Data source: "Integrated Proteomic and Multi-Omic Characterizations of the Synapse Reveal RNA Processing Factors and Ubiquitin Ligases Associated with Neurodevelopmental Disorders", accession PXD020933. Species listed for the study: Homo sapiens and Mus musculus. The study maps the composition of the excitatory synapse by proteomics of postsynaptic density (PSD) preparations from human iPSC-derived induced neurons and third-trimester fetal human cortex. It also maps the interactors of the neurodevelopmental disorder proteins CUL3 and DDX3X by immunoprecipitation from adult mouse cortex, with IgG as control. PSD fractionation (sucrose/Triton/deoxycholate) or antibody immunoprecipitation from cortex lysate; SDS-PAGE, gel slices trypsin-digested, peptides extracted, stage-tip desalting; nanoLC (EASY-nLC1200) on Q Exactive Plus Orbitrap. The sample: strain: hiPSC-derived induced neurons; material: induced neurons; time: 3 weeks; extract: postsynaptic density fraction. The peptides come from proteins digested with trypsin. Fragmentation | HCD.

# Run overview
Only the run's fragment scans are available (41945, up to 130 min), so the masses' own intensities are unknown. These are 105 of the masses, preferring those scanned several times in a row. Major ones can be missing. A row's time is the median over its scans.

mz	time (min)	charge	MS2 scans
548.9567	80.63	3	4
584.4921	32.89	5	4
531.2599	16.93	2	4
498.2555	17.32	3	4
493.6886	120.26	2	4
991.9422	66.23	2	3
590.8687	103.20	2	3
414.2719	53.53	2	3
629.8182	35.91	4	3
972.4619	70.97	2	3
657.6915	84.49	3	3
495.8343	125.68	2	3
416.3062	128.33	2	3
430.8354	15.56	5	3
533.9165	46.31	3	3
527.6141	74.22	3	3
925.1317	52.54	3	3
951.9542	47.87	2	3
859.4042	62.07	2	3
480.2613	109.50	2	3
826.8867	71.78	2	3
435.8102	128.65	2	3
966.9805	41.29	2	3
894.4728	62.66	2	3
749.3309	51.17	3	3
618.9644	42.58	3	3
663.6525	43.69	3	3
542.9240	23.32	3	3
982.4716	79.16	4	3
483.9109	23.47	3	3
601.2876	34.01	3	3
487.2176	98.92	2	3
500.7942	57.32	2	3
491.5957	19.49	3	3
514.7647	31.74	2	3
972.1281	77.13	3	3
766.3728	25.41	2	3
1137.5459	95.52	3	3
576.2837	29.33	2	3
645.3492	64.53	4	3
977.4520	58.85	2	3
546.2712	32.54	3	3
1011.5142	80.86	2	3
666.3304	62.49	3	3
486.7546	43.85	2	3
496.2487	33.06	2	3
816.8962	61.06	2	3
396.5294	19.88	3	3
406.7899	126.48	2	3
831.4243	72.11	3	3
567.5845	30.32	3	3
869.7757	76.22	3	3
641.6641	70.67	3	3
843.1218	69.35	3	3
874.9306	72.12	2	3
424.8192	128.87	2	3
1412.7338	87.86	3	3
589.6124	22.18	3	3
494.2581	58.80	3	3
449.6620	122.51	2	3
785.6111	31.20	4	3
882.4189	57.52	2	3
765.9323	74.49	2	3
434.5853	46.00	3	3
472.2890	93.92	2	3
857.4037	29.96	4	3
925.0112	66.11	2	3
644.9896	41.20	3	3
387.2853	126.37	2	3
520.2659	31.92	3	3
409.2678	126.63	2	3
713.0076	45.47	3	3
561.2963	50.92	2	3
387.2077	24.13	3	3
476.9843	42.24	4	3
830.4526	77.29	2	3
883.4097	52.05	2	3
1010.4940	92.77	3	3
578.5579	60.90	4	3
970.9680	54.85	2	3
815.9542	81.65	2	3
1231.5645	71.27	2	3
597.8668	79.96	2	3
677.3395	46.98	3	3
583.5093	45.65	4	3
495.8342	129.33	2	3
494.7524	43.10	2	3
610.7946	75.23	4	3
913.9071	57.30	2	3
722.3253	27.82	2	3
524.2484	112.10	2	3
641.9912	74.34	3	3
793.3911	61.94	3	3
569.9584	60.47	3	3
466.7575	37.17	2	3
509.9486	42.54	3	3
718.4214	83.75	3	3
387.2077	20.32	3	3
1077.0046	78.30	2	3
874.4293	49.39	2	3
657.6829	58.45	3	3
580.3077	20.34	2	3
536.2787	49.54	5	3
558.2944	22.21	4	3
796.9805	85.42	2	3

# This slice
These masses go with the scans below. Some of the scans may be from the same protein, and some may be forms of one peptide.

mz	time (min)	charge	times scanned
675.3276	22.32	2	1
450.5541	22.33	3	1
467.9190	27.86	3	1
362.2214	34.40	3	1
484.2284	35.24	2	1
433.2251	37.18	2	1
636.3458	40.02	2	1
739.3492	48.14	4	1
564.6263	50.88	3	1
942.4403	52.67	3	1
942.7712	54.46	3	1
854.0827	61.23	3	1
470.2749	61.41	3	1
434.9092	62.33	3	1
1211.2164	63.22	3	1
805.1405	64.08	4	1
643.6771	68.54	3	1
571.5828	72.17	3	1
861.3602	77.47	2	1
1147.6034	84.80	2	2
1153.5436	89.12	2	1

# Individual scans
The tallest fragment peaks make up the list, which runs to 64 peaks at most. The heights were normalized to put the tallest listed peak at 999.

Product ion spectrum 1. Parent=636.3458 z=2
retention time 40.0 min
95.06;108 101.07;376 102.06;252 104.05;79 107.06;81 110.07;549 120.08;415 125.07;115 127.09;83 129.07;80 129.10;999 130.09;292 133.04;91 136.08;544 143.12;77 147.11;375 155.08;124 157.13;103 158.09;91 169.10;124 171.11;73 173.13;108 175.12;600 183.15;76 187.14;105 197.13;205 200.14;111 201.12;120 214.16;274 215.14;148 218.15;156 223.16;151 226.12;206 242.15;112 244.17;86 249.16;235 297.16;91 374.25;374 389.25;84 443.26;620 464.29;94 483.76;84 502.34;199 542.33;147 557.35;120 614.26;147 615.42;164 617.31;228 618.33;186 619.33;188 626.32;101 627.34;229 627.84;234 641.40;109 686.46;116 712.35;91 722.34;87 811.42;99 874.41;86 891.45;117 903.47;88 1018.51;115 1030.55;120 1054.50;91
Possible identities:
* QLGSNMVVPQAK 0.99
Peak assignments: y(1) at 147.11; y(2) at 218.15; y(4) at 443.26; y(5) at 542.33; y(6) at 641.40; y(10) at 1030.55; b(2) at 242.15; y(1)-H2O at 129.10; y(1)-NH3 at 130.09; y(2)-H2O at 200.14; y(2)-NH3 at 201.12; b(6)-NH3 at 614.26; b(7)-H2O at 712.35; b(8)-H2O at 811.42; a(1) at 101.07; a(2) at 214.16; precursor-H2O^2+ at 627.34; int. PQA at 297.16; immonium M at 104.05; precursor-H2O^2+ isotope at 627.84

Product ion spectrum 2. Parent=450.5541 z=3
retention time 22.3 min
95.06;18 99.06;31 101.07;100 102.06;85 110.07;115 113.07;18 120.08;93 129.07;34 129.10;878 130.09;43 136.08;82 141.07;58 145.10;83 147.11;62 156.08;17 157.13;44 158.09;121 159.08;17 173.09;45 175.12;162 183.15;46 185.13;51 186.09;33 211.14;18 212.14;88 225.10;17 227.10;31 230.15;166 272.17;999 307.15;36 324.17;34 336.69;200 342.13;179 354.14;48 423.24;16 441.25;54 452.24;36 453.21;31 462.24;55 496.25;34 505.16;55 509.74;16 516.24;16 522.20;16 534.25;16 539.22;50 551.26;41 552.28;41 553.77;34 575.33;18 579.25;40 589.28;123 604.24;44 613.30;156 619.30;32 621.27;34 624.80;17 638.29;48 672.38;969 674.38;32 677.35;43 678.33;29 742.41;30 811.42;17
Possible identities:
* NAESHVVPEDPR 0.99
Peak assignments: y(1) at 175.12; y(2) at 272.17; y(4) at 516.24; y(5) at 613.30; y(5)^2+ at 307.15; y(7) at 811.42; b(2) at 186.09; b(5) at 539.22; b(6) at 638.29; b(5)-NH3 at 522.20; b(6)-NH3 at 621.27; a(2) at 158.09; int. SHV at 324.17; int. PED at 342.13; int. ESH at 354.14; int. SHVV at 423.24; int. ESHV at 453.21; immonium E at 102.06; immonium H at 110.07

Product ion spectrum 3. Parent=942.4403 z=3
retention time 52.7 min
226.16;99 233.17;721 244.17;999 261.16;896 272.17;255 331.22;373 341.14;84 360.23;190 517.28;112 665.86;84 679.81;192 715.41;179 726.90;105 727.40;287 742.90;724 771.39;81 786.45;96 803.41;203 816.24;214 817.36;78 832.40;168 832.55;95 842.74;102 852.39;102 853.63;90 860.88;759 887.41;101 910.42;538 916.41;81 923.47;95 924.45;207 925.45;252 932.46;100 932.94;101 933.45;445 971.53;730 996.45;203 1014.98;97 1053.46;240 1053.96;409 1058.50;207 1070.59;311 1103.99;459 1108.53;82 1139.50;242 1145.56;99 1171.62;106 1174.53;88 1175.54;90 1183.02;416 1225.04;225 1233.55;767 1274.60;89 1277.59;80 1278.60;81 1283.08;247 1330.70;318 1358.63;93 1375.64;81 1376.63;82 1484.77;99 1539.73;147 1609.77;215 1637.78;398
Possible identities:
* FLVTSATNGDVPC(cam)SDTTGIQEDADRR 0.90
Peak assignments: y(2) at 331.22; y(4) at 517.28; y(12) at 1376.63; y(15)^2+ at 860.88; y(16)^2+ at 910.42; y(18)^2+ at 996.45; y(19)^2+ at 1053.46; y(20)^2+ at 1103.99; y(21)^2+ at 1139.50; y(22)^2+ at 1183.02; y(23)^2+ at 1233.55; y(24)^2+ at 1283.08; b(2) at 261.16; b(3) at 360.23; y(12)-H2O at 1358.63; y(12)-H2O^2+ at 679.81; y(23)-NH3^2+ at 1225.04; a(2) at 233.17; y(19)^2+ isotope at 1053.96

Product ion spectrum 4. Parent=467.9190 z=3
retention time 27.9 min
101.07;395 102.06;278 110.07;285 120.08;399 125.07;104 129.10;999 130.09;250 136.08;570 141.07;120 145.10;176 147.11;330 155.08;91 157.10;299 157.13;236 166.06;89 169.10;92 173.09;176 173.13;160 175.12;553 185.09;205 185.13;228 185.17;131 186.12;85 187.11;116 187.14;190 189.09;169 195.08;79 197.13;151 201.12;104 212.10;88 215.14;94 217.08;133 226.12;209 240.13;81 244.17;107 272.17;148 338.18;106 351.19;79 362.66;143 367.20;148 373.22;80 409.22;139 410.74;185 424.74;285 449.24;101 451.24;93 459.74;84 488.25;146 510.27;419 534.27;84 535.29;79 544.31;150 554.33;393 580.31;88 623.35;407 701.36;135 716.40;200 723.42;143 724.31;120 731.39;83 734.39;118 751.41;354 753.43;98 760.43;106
Possible identities:
* TLKETQPWSSPK 0.55
* other 0.45
Peak assignments: y(1) at 147.11; y(2) at 244.17; y(6) at 701.36; y(6)^2+ at 351.19; b(2) at 215.14; y(1)-H2O at 129.10; y(1)-NH3 at 130.09; y(3)-H2O^2+ at 157.10; b(2)-H2O at 197.13; a(2) at 187.14; immonium Q at 101.07; immonium E at 102.06

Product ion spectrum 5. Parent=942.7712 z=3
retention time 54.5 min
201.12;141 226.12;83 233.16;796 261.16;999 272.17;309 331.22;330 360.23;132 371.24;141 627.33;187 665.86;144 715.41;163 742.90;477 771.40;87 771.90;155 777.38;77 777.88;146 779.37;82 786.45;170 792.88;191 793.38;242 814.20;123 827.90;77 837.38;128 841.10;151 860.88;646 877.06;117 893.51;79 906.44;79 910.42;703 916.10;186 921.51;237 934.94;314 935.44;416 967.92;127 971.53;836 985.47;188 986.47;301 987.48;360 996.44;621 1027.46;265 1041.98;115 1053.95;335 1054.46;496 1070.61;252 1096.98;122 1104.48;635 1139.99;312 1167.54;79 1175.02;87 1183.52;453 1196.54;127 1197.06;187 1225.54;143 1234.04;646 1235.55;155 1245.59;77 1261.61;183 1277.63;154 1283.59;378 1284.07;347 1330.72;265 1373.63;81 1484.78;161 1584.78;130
Against scan 3, this peptide measures about 0.99 Da heavier. The peaks in common include that scan's b(2), b(3), y(2), y(15)^2+, y(16)^2+ and y(18)^2+. Moved by the same mass, divided by the ion's charge: that scan's y(19)^2+ to 1053.95, y(20)^2+ to 1104.48, y(21)^2+ to 1139.99, y(22)^2+ to 1183.52, y(23)^2+ to 1234.04.
Possible identities:
* FLVTSATN(deam)GDVPC(cam)SDTTGIQEDADRR 0.90
Peak assignments: y(2) at 331.22; y(11) at 1261.61; y(15)^2+ at 860.88; y(16)^2+ at 910.42; y(17)^2+ at 967.92; y(18)^2+ at 996.44; y(19)^2+ at 1053.95; y(20)^2+ at 1104.48; y(21)^2+ at 1139.99; y(22)^2+ at 1183.52; y(23)^2+ at 1234.04; y(24)^2+ at 1283.59; b(2) at 261.16; b(3) at 360.23; y(8)-NH3 at 985.47; y(22)-NH3^2+ at 1175.02; y(23)-NH3^2+ at 1225.54; a(2) at 233.16; int. VT at 201.12; y(19)^2+ isotope at 1054.46

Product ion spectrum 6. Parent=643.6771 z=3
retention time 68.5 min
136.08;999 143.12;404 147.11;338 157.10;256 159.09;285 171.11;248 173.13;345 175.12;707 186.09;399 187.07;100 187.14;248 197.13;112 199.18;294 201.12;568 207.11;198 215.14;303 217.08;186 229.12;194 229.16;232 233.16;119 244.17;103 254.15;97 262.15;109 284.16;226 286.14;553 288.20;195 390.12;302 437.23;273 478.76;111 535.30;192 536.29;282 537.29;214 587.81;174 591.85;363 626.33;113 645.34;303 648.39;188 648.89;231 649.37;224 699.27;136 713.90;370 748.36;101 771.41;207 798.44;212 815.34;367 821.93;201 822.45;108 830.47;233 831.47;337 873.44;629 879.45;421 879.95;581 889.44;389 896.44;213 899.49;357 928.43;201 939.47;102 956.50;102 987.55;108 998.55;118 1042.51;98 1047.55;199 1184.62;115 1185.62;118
Possible identities:
* AVDTDMIILPC(cam)LSRPAR via the M+1 peak 0.99
Peak assignments: y(1) at 175.12; y(8) at 956.50; y(8)^2+ at 478.76; y(9)^2+ at 535.30; y(10)^2+ at 591.85; y(11)^2+ at 648.39; y(12)^2+ at 713.90; y(13)^2+ at 771.41; y(14)^2+ at 821.93; y(15)^2+ at 879.45; b(2) at 171.11; b(3) at 286.14; y(8)-NH3 at 939.47; a(2) at 143.12; y(11)^2+ isotope at 648.89; y(15)^2+ isotope at 879.95

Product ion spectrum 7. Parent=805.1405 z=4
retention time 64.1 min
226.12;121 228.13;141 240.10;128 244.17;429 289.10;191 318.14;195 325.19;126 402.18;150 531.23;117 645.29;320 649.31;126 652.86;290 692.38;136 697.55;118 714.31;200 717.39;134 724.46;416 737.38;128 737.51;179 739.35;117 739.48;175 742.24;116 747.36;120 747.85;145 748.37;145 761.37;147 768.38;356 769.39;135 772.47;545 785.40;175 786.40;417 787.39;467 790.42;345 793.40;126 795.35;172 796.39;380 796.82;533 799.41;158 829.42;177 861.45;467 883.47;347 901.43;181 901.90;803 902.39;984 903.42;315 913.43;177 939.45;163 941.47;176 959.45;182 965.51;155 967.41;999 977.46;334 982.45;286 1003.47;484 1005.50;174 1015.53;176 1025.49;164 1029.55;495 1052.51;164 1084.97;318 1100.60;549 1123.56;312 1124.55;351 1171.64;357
Possible identities:
* C(cam)KDVDERNEC(cam)GQTPLMIAAEQGNLEIVK 0.90
Peak assignments: y(7) at 772.47; y(9) at 1029.55; y(10) at 1100.60; y(11) at 1171.64; b(13)^2+ at 796.82; b(15)^2+ at 901.90; b(16)^2+ at 967.41; y(8)-NH3 at 883.47; b(15)^2+ isotope at 902.39

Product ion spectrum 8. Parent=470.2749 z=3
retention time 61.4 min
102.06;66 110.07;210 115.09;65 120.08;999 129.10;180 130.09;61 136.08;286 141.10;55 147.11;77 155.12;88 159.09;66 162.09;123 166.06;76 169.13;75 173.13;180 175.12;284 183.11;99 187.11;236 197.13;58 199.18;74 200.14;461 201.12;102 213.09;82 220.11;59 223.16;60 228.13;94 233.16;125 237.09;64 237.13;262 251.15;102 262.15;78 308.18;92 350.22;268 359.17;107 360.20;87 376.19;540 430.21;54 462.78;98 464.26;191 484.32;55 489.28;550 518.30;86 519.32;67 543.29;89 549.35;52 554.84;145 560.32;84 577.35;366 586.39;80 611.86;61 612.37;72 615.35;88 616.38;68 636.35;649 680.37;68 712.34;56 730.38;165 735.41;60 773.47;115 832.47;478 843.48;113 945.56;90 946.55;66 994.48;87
Possible identities:
* NIVHLPVFLNSR 0.99
Peak assignments: y(1) at 175.12; y(2) at 262.15; y(3) at 376.19; y(4) at 489.28; y(5) at 636.35; y(6) at 735.41; y(7) at 832.47; y(8) at 945.56; b(2) at 228.13; b(4) at 464.26; b(5) at 577.35; b(7) at 773.47; y(3)-NH3 at 359.17; b(5)-NH3 at 560.32; a(2) at 200.14; a(5) at 549.35; int. PV-CO at 169.13; int. PV at 197.13; int. HL-CO at 223.16; int. VH at 237.13; int. HL at 251.15; int. IVH at 350.22; immonium H at 110.07; immonium F at 120.08

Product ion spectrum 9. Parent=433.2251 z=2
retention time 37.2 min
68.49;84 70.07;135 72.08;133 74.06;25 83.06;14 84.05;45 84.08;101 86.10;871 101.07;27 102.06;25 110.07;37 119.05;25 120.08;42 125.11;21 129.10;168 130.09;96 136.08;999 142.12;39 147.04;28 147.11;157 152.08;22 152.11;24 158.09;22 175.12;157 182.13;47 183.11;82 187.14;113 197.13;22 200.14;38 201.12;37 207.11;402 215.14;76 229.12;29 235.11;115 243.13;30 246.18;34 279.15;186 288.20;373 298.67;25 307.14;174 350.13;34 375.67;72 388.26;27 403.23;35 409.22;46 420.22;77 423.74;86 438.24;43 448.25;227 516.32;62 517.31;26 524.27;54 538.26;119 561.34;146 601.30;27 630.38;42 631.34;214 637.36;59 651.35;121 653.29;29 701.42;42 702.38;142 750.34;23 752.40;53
Possible identities:
* YADIDIR 0.99
Peak assignments: y(1) at 175.12; y(2) at 288.20; y(3) at 403.23; y(4) at 516.32; y(5) at 631.34; y(6) at 702.38; b(2) at 235.11; b(3) at 350.13; y(1)-NH3 at 158.09; a(2) at 207.11; int. DI-CO at 201.12; int. DI at 229.12; immonium L/I at 86.10; immonium Y at 136.08

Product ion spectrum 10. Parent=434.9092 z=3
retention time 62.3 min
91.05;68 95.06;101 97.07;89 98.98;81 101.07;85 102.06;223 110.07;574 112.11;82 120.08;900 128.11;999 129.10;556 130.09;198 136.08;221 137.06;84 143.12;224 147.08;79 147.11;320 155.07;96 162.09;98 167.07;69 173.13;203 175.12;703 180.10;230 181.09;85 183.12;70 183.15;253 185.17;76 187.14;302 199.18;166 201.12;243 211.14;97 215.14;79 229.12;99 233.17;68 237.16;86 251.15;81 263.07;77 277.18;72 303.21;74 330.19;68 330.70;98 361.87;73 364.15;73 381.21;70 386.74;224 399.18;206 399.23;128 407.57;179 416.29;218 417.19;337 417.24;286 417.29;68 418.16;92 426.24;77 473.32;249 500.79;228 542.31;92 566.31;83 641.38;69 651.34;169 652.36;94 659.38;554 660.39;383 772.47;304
Possible identities:
* KLC(cam)SGPEGGLRK via the M+1 peak 0.55
* other 0.45
Peak assignments: y(1) at 147.11; y(2) at 303.21; y(3) at 416.29; y(4) at 473.32; y(4)^2+ at 237.16; y(6) at 659.38; y(6)^2+ at 330.19; y(1)-H2O at 129.10; y(1)-NH3 at 130.09; y(6)-H2O at 641.38; immonium E at 102.06; y(6)^2+ isotope at 330.70

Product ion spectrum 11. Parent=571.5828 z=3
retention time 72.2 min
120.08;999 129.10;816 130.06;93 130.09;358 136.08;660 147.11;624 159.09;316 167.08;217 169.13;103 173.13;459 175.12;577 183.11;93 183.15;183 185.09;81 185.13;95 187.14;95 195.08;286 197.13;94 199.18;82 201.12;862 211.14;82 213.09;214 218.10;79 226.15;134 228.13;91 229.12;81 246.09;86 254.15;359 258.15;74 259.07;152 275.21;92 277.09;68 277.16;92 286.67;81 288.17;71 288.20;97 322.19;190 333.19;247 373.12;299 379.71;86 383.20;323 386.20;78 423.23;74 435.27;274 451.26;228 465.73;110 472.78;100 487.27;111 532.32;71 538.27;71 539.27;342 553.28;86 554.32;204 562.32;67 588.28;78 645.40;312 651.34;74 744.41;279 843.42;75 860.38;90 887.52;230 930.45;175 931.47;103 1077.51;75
Possible identities:
* EM(ox)NMNFGDWHLFR 0.99
Peak assignments: y(1) at 175.12; y(2) at 322.19; y(3) at 435.27; y(4)^2+ at 286.67; y(5)^2+ at 379.71; y(7) at 930.45; y(7)^2+ at 465.73; y(8) at 1077.51; y(8)^2+ at 539.27; b(2) at 277.09; y(4)-H2O at 554.32; b(2)-CH4SO at 213.09; b(2)-H2O at 259.07; b(3)-H2O at 373.12; immonium F at 120.08; immonium W at 159.09

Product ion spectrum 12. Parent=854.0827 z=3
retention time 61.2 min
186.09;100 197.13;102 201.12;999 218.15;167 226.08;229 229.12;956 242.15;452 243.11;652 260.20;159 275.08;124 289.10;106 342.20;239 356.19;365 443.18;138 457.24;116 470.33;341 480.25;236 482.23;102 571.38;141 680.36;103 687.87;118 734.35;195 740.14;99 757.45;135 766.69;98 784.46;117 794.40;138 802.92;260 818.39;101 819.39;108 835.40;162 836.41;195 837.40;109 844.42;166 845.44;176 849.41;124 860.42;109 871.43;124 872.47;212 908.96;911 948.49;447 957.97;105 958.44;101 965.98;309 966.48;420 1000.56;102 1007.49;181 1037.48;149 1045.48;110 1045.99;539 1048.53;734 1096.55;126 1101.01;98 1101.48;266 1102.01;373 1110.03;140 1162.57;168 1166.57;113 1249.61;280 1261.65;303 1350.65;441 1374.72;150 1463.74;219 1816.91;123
Possible identities:
* DILQC(cam)NPDTEIC(cam)TKDGETPLIK 0.99
Peak assignments: y(2) at 260.20; y(4) at 470.33; y(5) at 571.38; y(7) at 757.45; y(8) at 872.47; y(9) at 1000.56; y(11) at 1261.65; y(12) at 1374.72; y(12)^2+ at 687.87; y(14)^2+ at 802.92; y(15)^2+ at 860.42; y(16) at 1816.91; y(16)^2+ at 908.96; y(17)^2+ at 965.98; y(18)^2+ at 1045.99; y(19)^2+ at 1110.03; y(20)^2+ at 1166.57; b(2) at 229.12; b(3) at 342.20; y(14)-NH3^2+ at 794.40; y(18)-NH3^2+ at 1037.48; y(19)-H2O^2+ at 1101.01; a(2) at 201.12; int. LQ at 242.15; int. C(cam)N at 275.08; int. QC(cam) at 289.10; int. PDTE at 443.18; y(17)^2+ isotope at 966.48

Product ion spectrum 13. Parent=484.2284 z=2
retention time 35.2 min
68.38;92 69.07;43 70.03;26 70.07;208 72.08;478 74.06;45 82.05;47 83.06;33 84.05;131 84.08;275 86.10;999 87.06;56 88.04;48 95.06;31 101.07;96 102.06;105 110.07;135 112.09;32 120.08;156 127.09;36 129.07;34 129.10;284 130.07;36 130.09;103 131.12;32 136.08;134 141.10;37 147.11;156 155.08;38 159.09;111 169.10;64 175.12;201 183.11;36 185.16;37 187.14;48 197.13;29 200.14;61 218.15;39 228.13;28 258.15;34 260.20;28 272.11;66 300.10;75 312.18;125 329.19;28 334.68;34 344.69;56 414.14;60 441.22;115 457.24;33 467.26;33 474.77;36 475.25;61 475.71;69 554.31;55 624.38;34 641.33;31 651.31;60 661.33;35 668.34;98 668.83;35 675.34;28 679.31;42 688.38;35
Possible identities:
* C(pyrocam)GVNLEHR 0.45
* other 0.55
Peak assignments: y(1) at 175.12; y(2) at 312.18; y(3) at 441.22; y(4) at 554.31; y(5) at 668.34; y(5)^2+ at 334.68; b(3) at 300.10; b(4) at 414.14; a(3) at 272.11; precursor-NH3^2+ at 475.71; int. NL-CO at 200.14; int. NL at 228.13; immonium V at 72.08; immonium E-H2O at 84.05; immonium L/I at 86.10; immonium N at 87.06; immonium E at 102.06; immonium H at 110.07; immonium R-NH3 at 112.09

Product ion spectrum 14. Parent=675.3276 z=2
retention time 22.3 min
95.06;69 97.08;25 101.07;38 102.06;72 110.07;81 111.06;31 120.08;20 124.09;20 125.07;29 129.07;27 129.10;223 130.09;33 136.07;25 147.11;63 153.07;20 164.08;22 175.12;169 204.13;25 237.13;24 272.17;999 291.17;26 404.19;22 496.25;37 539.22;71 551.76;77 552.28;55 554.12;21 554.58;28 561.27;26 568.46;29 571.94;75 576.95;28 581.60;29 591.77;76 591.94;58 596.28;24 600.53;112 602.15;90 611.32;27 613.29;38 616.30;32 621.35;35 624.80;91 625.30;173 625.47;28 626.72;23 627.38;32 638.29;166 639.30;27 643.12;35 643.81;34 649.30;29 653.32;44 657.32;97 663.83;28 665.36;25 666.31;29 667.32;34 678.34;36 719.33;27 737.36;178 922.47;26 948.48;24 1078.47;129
Same neutral mass as scan 2, at another charge and at about the same time. The peaks in common include that scan's b(5), b(6), y(1), y(2) and y(5).
Possible identities:
* NAESHVVPEDPR 0.99
Peak assignments: y(1) at 175.12; y(2) at 272.17; y(5) at 613.29; y(8) at 948.48; b(5) at 539.22; b(6) at 638.29; b(7) at 737.36; b(10) at 1078.47; y(5)-NH3 at 596.28; b(7)-H2O at 719.33; precursor-H2O^2+ at 666.31; int. HV at 237.13; immonium E at 102.06; immonium H at 110.07

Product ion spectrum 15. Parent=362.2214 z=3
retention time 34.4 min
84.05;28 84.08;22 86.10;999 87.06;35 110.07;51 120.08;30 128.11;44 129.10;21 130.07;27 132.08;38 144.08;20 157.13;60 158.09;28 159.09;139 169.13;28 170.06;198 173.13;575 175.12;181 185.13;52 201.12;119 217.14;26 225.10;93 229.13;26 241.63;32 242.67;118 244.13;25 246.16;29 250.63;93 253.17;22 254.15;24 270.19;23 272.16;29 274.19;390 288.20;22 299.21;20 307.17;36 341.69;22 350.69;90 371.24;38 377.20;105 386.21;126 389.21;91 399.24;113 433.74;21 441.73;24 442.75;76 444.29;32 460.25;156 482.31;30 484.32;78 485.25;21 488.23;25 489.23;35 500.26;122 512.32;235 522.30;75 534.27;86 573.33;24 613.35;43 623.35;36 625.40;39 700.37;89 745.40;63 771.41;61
Possible identities:
* LREIIADVR 0.99
Peak assignments: y(1) at 175.12; y(2) at 274.19; y(3) at 389.21; y(4) at 460.25; y(5) at 573.33; b(2) at 270.19; b(3) at 399.24; b(4) at 512.32; b(5) at 625.40; y(1)-NH3 at 158.09; b(2)-NH3 at 253.17; a(3) at 371.24; a(4) at 484.32; int. IA-CO at 157.13; int. IA at 185.13; immonium E-H2O at 84.05; immonium L/I at 86.10

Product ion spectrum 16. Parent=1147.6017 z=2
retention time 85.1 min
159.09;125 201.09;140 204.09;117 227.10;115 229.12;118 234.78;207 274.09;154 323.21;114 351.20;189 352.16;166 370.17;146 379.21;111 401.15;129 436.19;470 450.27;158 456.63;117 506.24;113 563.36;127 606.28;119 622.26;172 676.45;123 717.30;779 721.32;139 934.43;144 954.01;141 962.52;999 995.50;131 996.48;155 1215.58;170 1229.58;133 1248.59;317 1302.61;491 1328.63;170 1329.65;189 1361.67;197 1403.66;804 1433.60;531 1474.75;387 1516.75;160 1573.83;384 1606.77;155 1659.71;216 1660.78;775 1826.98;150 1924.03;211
Possible identities:
* GSGPAPGPVVLLNSLNVDAVC(cam)EK via the M+1 peak 0.90
Peak assignments: y(3) at 436.19; y(5) at 606.28; y(6) at 721.32; y(8) at 934.43; y(11) at 1248.59; y(12) at 1361.67; y(13) at 1474.75; y(14) at 1573.83; y(17) at 1826.98; y(18) at 1924.03; y(18)^2+ at 962.52; b(5) at 370.17; y(18)-NH3^2+ at 954.01; b(5)-H2O at 352.16; b(7)-H2O at 506.24; int. PGPV at 351.20; int. PGPVV at 450.27; int. PGPVVL at 563.36

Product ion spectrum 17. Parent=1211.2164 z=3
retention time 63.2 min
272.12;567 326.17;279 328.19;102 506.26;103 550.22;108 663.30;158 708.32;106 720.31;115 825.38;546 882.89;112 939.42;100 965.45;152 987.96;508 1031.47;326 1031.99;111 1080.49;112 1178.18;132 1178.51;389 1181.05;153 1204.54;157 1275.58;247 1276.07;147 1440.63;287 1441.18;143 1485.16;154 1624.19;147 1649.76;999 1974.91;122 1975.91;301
Possible identities:
* GDVIDYSSSGVSTNDASPLDPITEEDEKSDQSGSK via the M+2 peak 0.85
* other 0.15
Peak assignments: y(5) at 506.26; y(7) at 708.32; y(9) at 965.45; y(13)^2+ at 720.31; y(15) at 1649.76; y(15)^2+ at 825.38; y(16)^2+ at 882.89; y(17)^2+ at 939.42; y(18) at 1974.91; y(18)^2+ at 987.96; y(19)^2+ at 1031.47; y(24)^2+ at 1275.58; y(28)^2+ at 1440.63; b(3) at 272.12; b(6) at 663.30; b(11) at 1080.49; precursor-H2O^3+ at 1204.54; int. PLD at 326.17; int. DVI at 328.19; y(18) isotope at 1975.91

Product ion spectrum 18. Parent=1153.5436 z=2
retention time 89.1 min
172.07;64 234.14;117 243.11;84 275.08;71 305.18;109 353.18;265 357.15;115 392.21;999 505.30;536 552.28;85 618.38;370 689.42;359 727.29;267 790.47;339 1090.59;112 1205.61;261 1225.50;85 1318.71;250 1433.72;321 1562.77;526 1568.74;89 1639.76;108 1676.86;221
Possible identities:
* NGANC(cam)NLEDLDNWTALISASK 0.99
Peak assignments: y(2) at 234.14; y(3) at 305.18; y(4) at 392.21; y(5) at 505.30; y(6) at 618.38; y(7) at 689.42; y(8) at 790.47; y(10) at 1090.59; y(11) at 1205.61; y(12) at 1318.71; y(13) at 1433.72; y(14) at 1562.77; b(2) at 172.07; b(3) at 243.11; b(4) at 357.15; b(7)-NH3 at 727.29; int. NC(cam) at 275.08

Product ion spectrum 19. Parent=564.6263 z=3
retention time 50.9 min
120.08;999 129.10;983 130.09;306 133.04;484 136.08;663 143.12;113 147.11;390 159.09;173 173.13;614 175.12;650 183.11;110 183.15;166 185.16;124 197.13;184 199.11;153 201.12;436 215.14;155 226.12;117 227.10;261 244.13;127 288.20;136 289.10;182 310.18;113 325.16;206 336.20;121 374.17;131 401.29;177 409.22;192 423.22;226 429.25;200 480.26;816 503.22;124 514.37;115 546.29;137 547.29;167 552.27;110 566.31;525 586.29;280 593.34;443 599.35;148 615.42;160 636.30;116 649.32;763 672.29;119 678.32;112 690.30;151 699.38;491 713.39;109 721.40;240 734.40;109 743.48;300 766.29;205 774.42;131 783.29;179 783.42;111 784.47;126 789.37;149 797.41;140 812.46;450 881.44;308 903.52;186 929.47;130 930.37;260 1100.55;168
Possible identities:
* KDTEESVC(cam)GATLLLR 0.99
Peak assignments: y(1) at 175.12; y(2) at 288.20; y(3) at 401.29; y(4) at 514.37; y(5) at 615.42; y(7) at 743.48; y(8) at 903.52; b(2) at 244.13; b(6) at 690.30; b(7) at 789.37; b(2)-H2O at 226.12; b(2)-NH3 at 227.10; b(6)-H2O at 672.29; immonium C(cam) at 133.04

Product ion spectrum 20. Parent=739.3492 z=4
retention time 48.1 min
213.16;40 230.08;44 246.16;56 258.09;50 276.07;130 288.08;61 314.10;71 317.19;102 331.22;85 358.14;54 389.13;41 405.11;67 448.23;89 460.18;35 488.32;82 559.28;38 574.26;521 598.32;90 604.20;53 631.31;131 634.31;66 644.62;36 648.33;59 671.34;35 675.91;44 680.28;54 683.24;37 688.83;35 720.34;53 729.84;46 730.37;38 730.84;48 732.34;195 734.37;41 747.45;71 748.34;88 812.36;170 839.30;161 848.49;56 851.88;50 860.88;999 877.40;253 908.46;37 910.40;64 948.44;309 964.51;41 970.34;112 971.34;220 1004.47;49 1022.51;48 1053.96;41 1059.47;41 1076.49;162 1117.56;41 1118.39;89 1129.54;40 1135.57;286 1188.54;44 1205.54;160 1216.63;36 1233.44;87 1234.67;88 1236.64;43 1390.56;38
Relative to scan 5, this peptide measures about 128.08 Da heavier. Shared peaks include scan 5's y(2), y(15)^2+, y(16)^2+ and y(19)^2+.
Possible identities:
* KFLVTSATN(deam)GDVPC(cam)SDTTGIQEDADRR 0.85
* other 0.15
Peak assignments: y(2) at 331.22; y(11)^2+ at 631.31; y(12)^2+ at 688.83; y(13)^2+ at 732.34; y(14)^2+ at 812.36; y(15)^2+ at 860.88; y(15)^3+ at 574.26; y(16)^2+ at 910.40; y(19)^2+ at 1053.96; b(4) at 488.32; b(7) at 747.45; b(8) at 848.49; b(11) at 1135.57; b(18)^2+ at 948.44; y(15)-H2O^2+ at 851.88; b(11)-H2O at 1117.56; b(11)-H2O^2+ at 559.28; b(12)-H2O at 1216.63; int. LV at 213.16; int. PC(cam) at 258.09; int. N(deam)GD at 288.08; int. TN(deam)GD at 389.13

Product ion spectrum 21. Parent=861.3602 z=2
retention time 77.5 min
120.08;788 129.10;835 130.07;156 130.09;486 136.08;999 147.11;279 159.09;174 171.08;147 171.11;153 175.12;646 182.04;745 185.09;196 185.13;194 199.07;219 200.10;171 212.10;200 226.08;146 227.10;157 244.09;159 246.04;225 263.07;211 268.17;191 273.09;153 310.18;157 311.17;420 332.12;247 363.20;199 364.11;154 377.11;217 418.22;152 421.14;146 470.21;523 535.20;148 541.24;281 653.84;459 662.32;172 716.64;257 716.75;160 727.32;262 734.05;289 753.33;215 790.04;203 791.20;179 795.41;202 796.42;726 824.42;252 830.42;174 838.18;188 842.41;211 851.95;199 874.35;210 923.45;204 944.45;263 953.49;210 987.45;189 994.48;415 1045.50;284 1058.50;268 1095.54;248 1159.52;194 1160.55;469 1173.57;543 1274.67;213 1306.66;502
Possible identities:
* DM(ox)GGWTALM(ox)WAC(cam)YK 0.99
Peak assignments: y(1) at 147.11; y(2) at 310.18; y(3) at 470.21; y(4) at 541.24; y(5) at 727.32; y(6) at 874.35; y(7) at 987.45; y(8) at 1058.50; y(9) at 1159.52; b(2) at 263.07; b(4) at 377.11; y(1)-H2O at 129.10; y(1)-NH3 at 130.09; y(7)-CH4SO at 923.45; y(8)-CH4SO at 994.48; y(9)-CH4SO at 1095.54; b(2)-CH4SO at 199.07; immonium Y at 136.08; immonium W at 159.09

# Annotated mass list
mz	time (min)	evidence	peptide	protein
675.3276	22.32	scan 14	NAESHVVPEDPR	KIDINS220
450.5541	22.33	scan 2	NAESHVVPEDPR	KIDINS220
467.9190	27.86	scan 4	TLKETQPWSSPK (uncertain)	NF1, if the peptide is right
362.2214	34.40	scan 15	LREIIADVR	KIDINS220
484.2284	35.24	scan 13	C(pyrocam)GVNLEHR (only a guess)	KIDINS220, if the peptide is right
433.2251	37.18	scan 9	YADIDIR	KIDINS220
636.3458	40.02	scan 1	QLGSNMVVPQAK	ZZEF1
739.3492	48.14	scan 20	KFLVTSATN(deam)GDVPC(cam)SDTTGIQEDADRR	KIDINS220
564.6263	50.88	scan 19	KDTEESVC(cam)GATLLLR	ZZEF1
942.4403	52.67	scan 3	FLVTSATNGDVPC(cam)SDTTGIQEDADRR	KIDINS220
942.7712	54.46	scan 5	FLVTSATN(deam)GDVPC(cam)SDTTGIQEDADRR	KIDINS220
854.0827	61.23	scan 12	DILQC(cam)NPDTEIC(cam)TKDGETPLIK	KIDINS220
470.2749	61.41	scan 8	NIVHLPVFLNSR	KIDINS220
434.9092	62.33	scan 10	KLC(cam)SGPEGGLRK via the M+1 peak (uncertain)	ZZEF1, if the peptide is right
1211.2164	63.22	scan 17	GDVIDYSSSGVSTNDASPLDPITEEDEKSDQSGSK via the M+2 peak	KIDINS220
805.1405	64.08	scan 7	C(cam)KDVDERNEC(cam)GQTPLMIAAEQGNLEIVK	KIDINS220
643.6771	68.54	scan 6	AVDTDMIILPC(cam)LSRPAR via the M+1 peak	ZZEF1
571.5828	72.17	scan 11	EM(ox)NMNFGDWHLFR	KIDINS220
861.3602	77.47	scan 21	DM(ox)GGWTALM(ox)WAC(cam)YK	KIDINS220
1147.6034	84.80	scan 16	GSGPAPGPVVLLNSLNVDAVC(cam)EK via the M+1 peak	KIDINS220
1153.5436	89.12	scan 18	NGANC(cam)NLEDLDNWTALISASK	KIDINS220

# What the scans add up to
- Scans 1, 6 and 19: 3 peptides of Zinc finger ZZ-type and EF-hand domain-containing protein 1 (ZZEF1, O43149). These scans cover residues 721-735, 1229-1240 and 2536-2552 of its 2961 residues. Scan 10 may belong here too.
- Scans 2, 3, 5, 7, 8, 9, 11, 12, 14, 15, 16, 17, 18, 20 and 21: 13 peptides of Kinase D-interacting substrate of 220 kDa (KIDINS220, Q9ULH0). These scans cover residues 28-55, 60-80, 101-114, 292-298, 320-341, 836-847, 854-880, 1058-1066, 1196-1218, 1258-1270, 1278-1289 and 1455-1489 of its 1771 residues. Scan 13 may belong here too.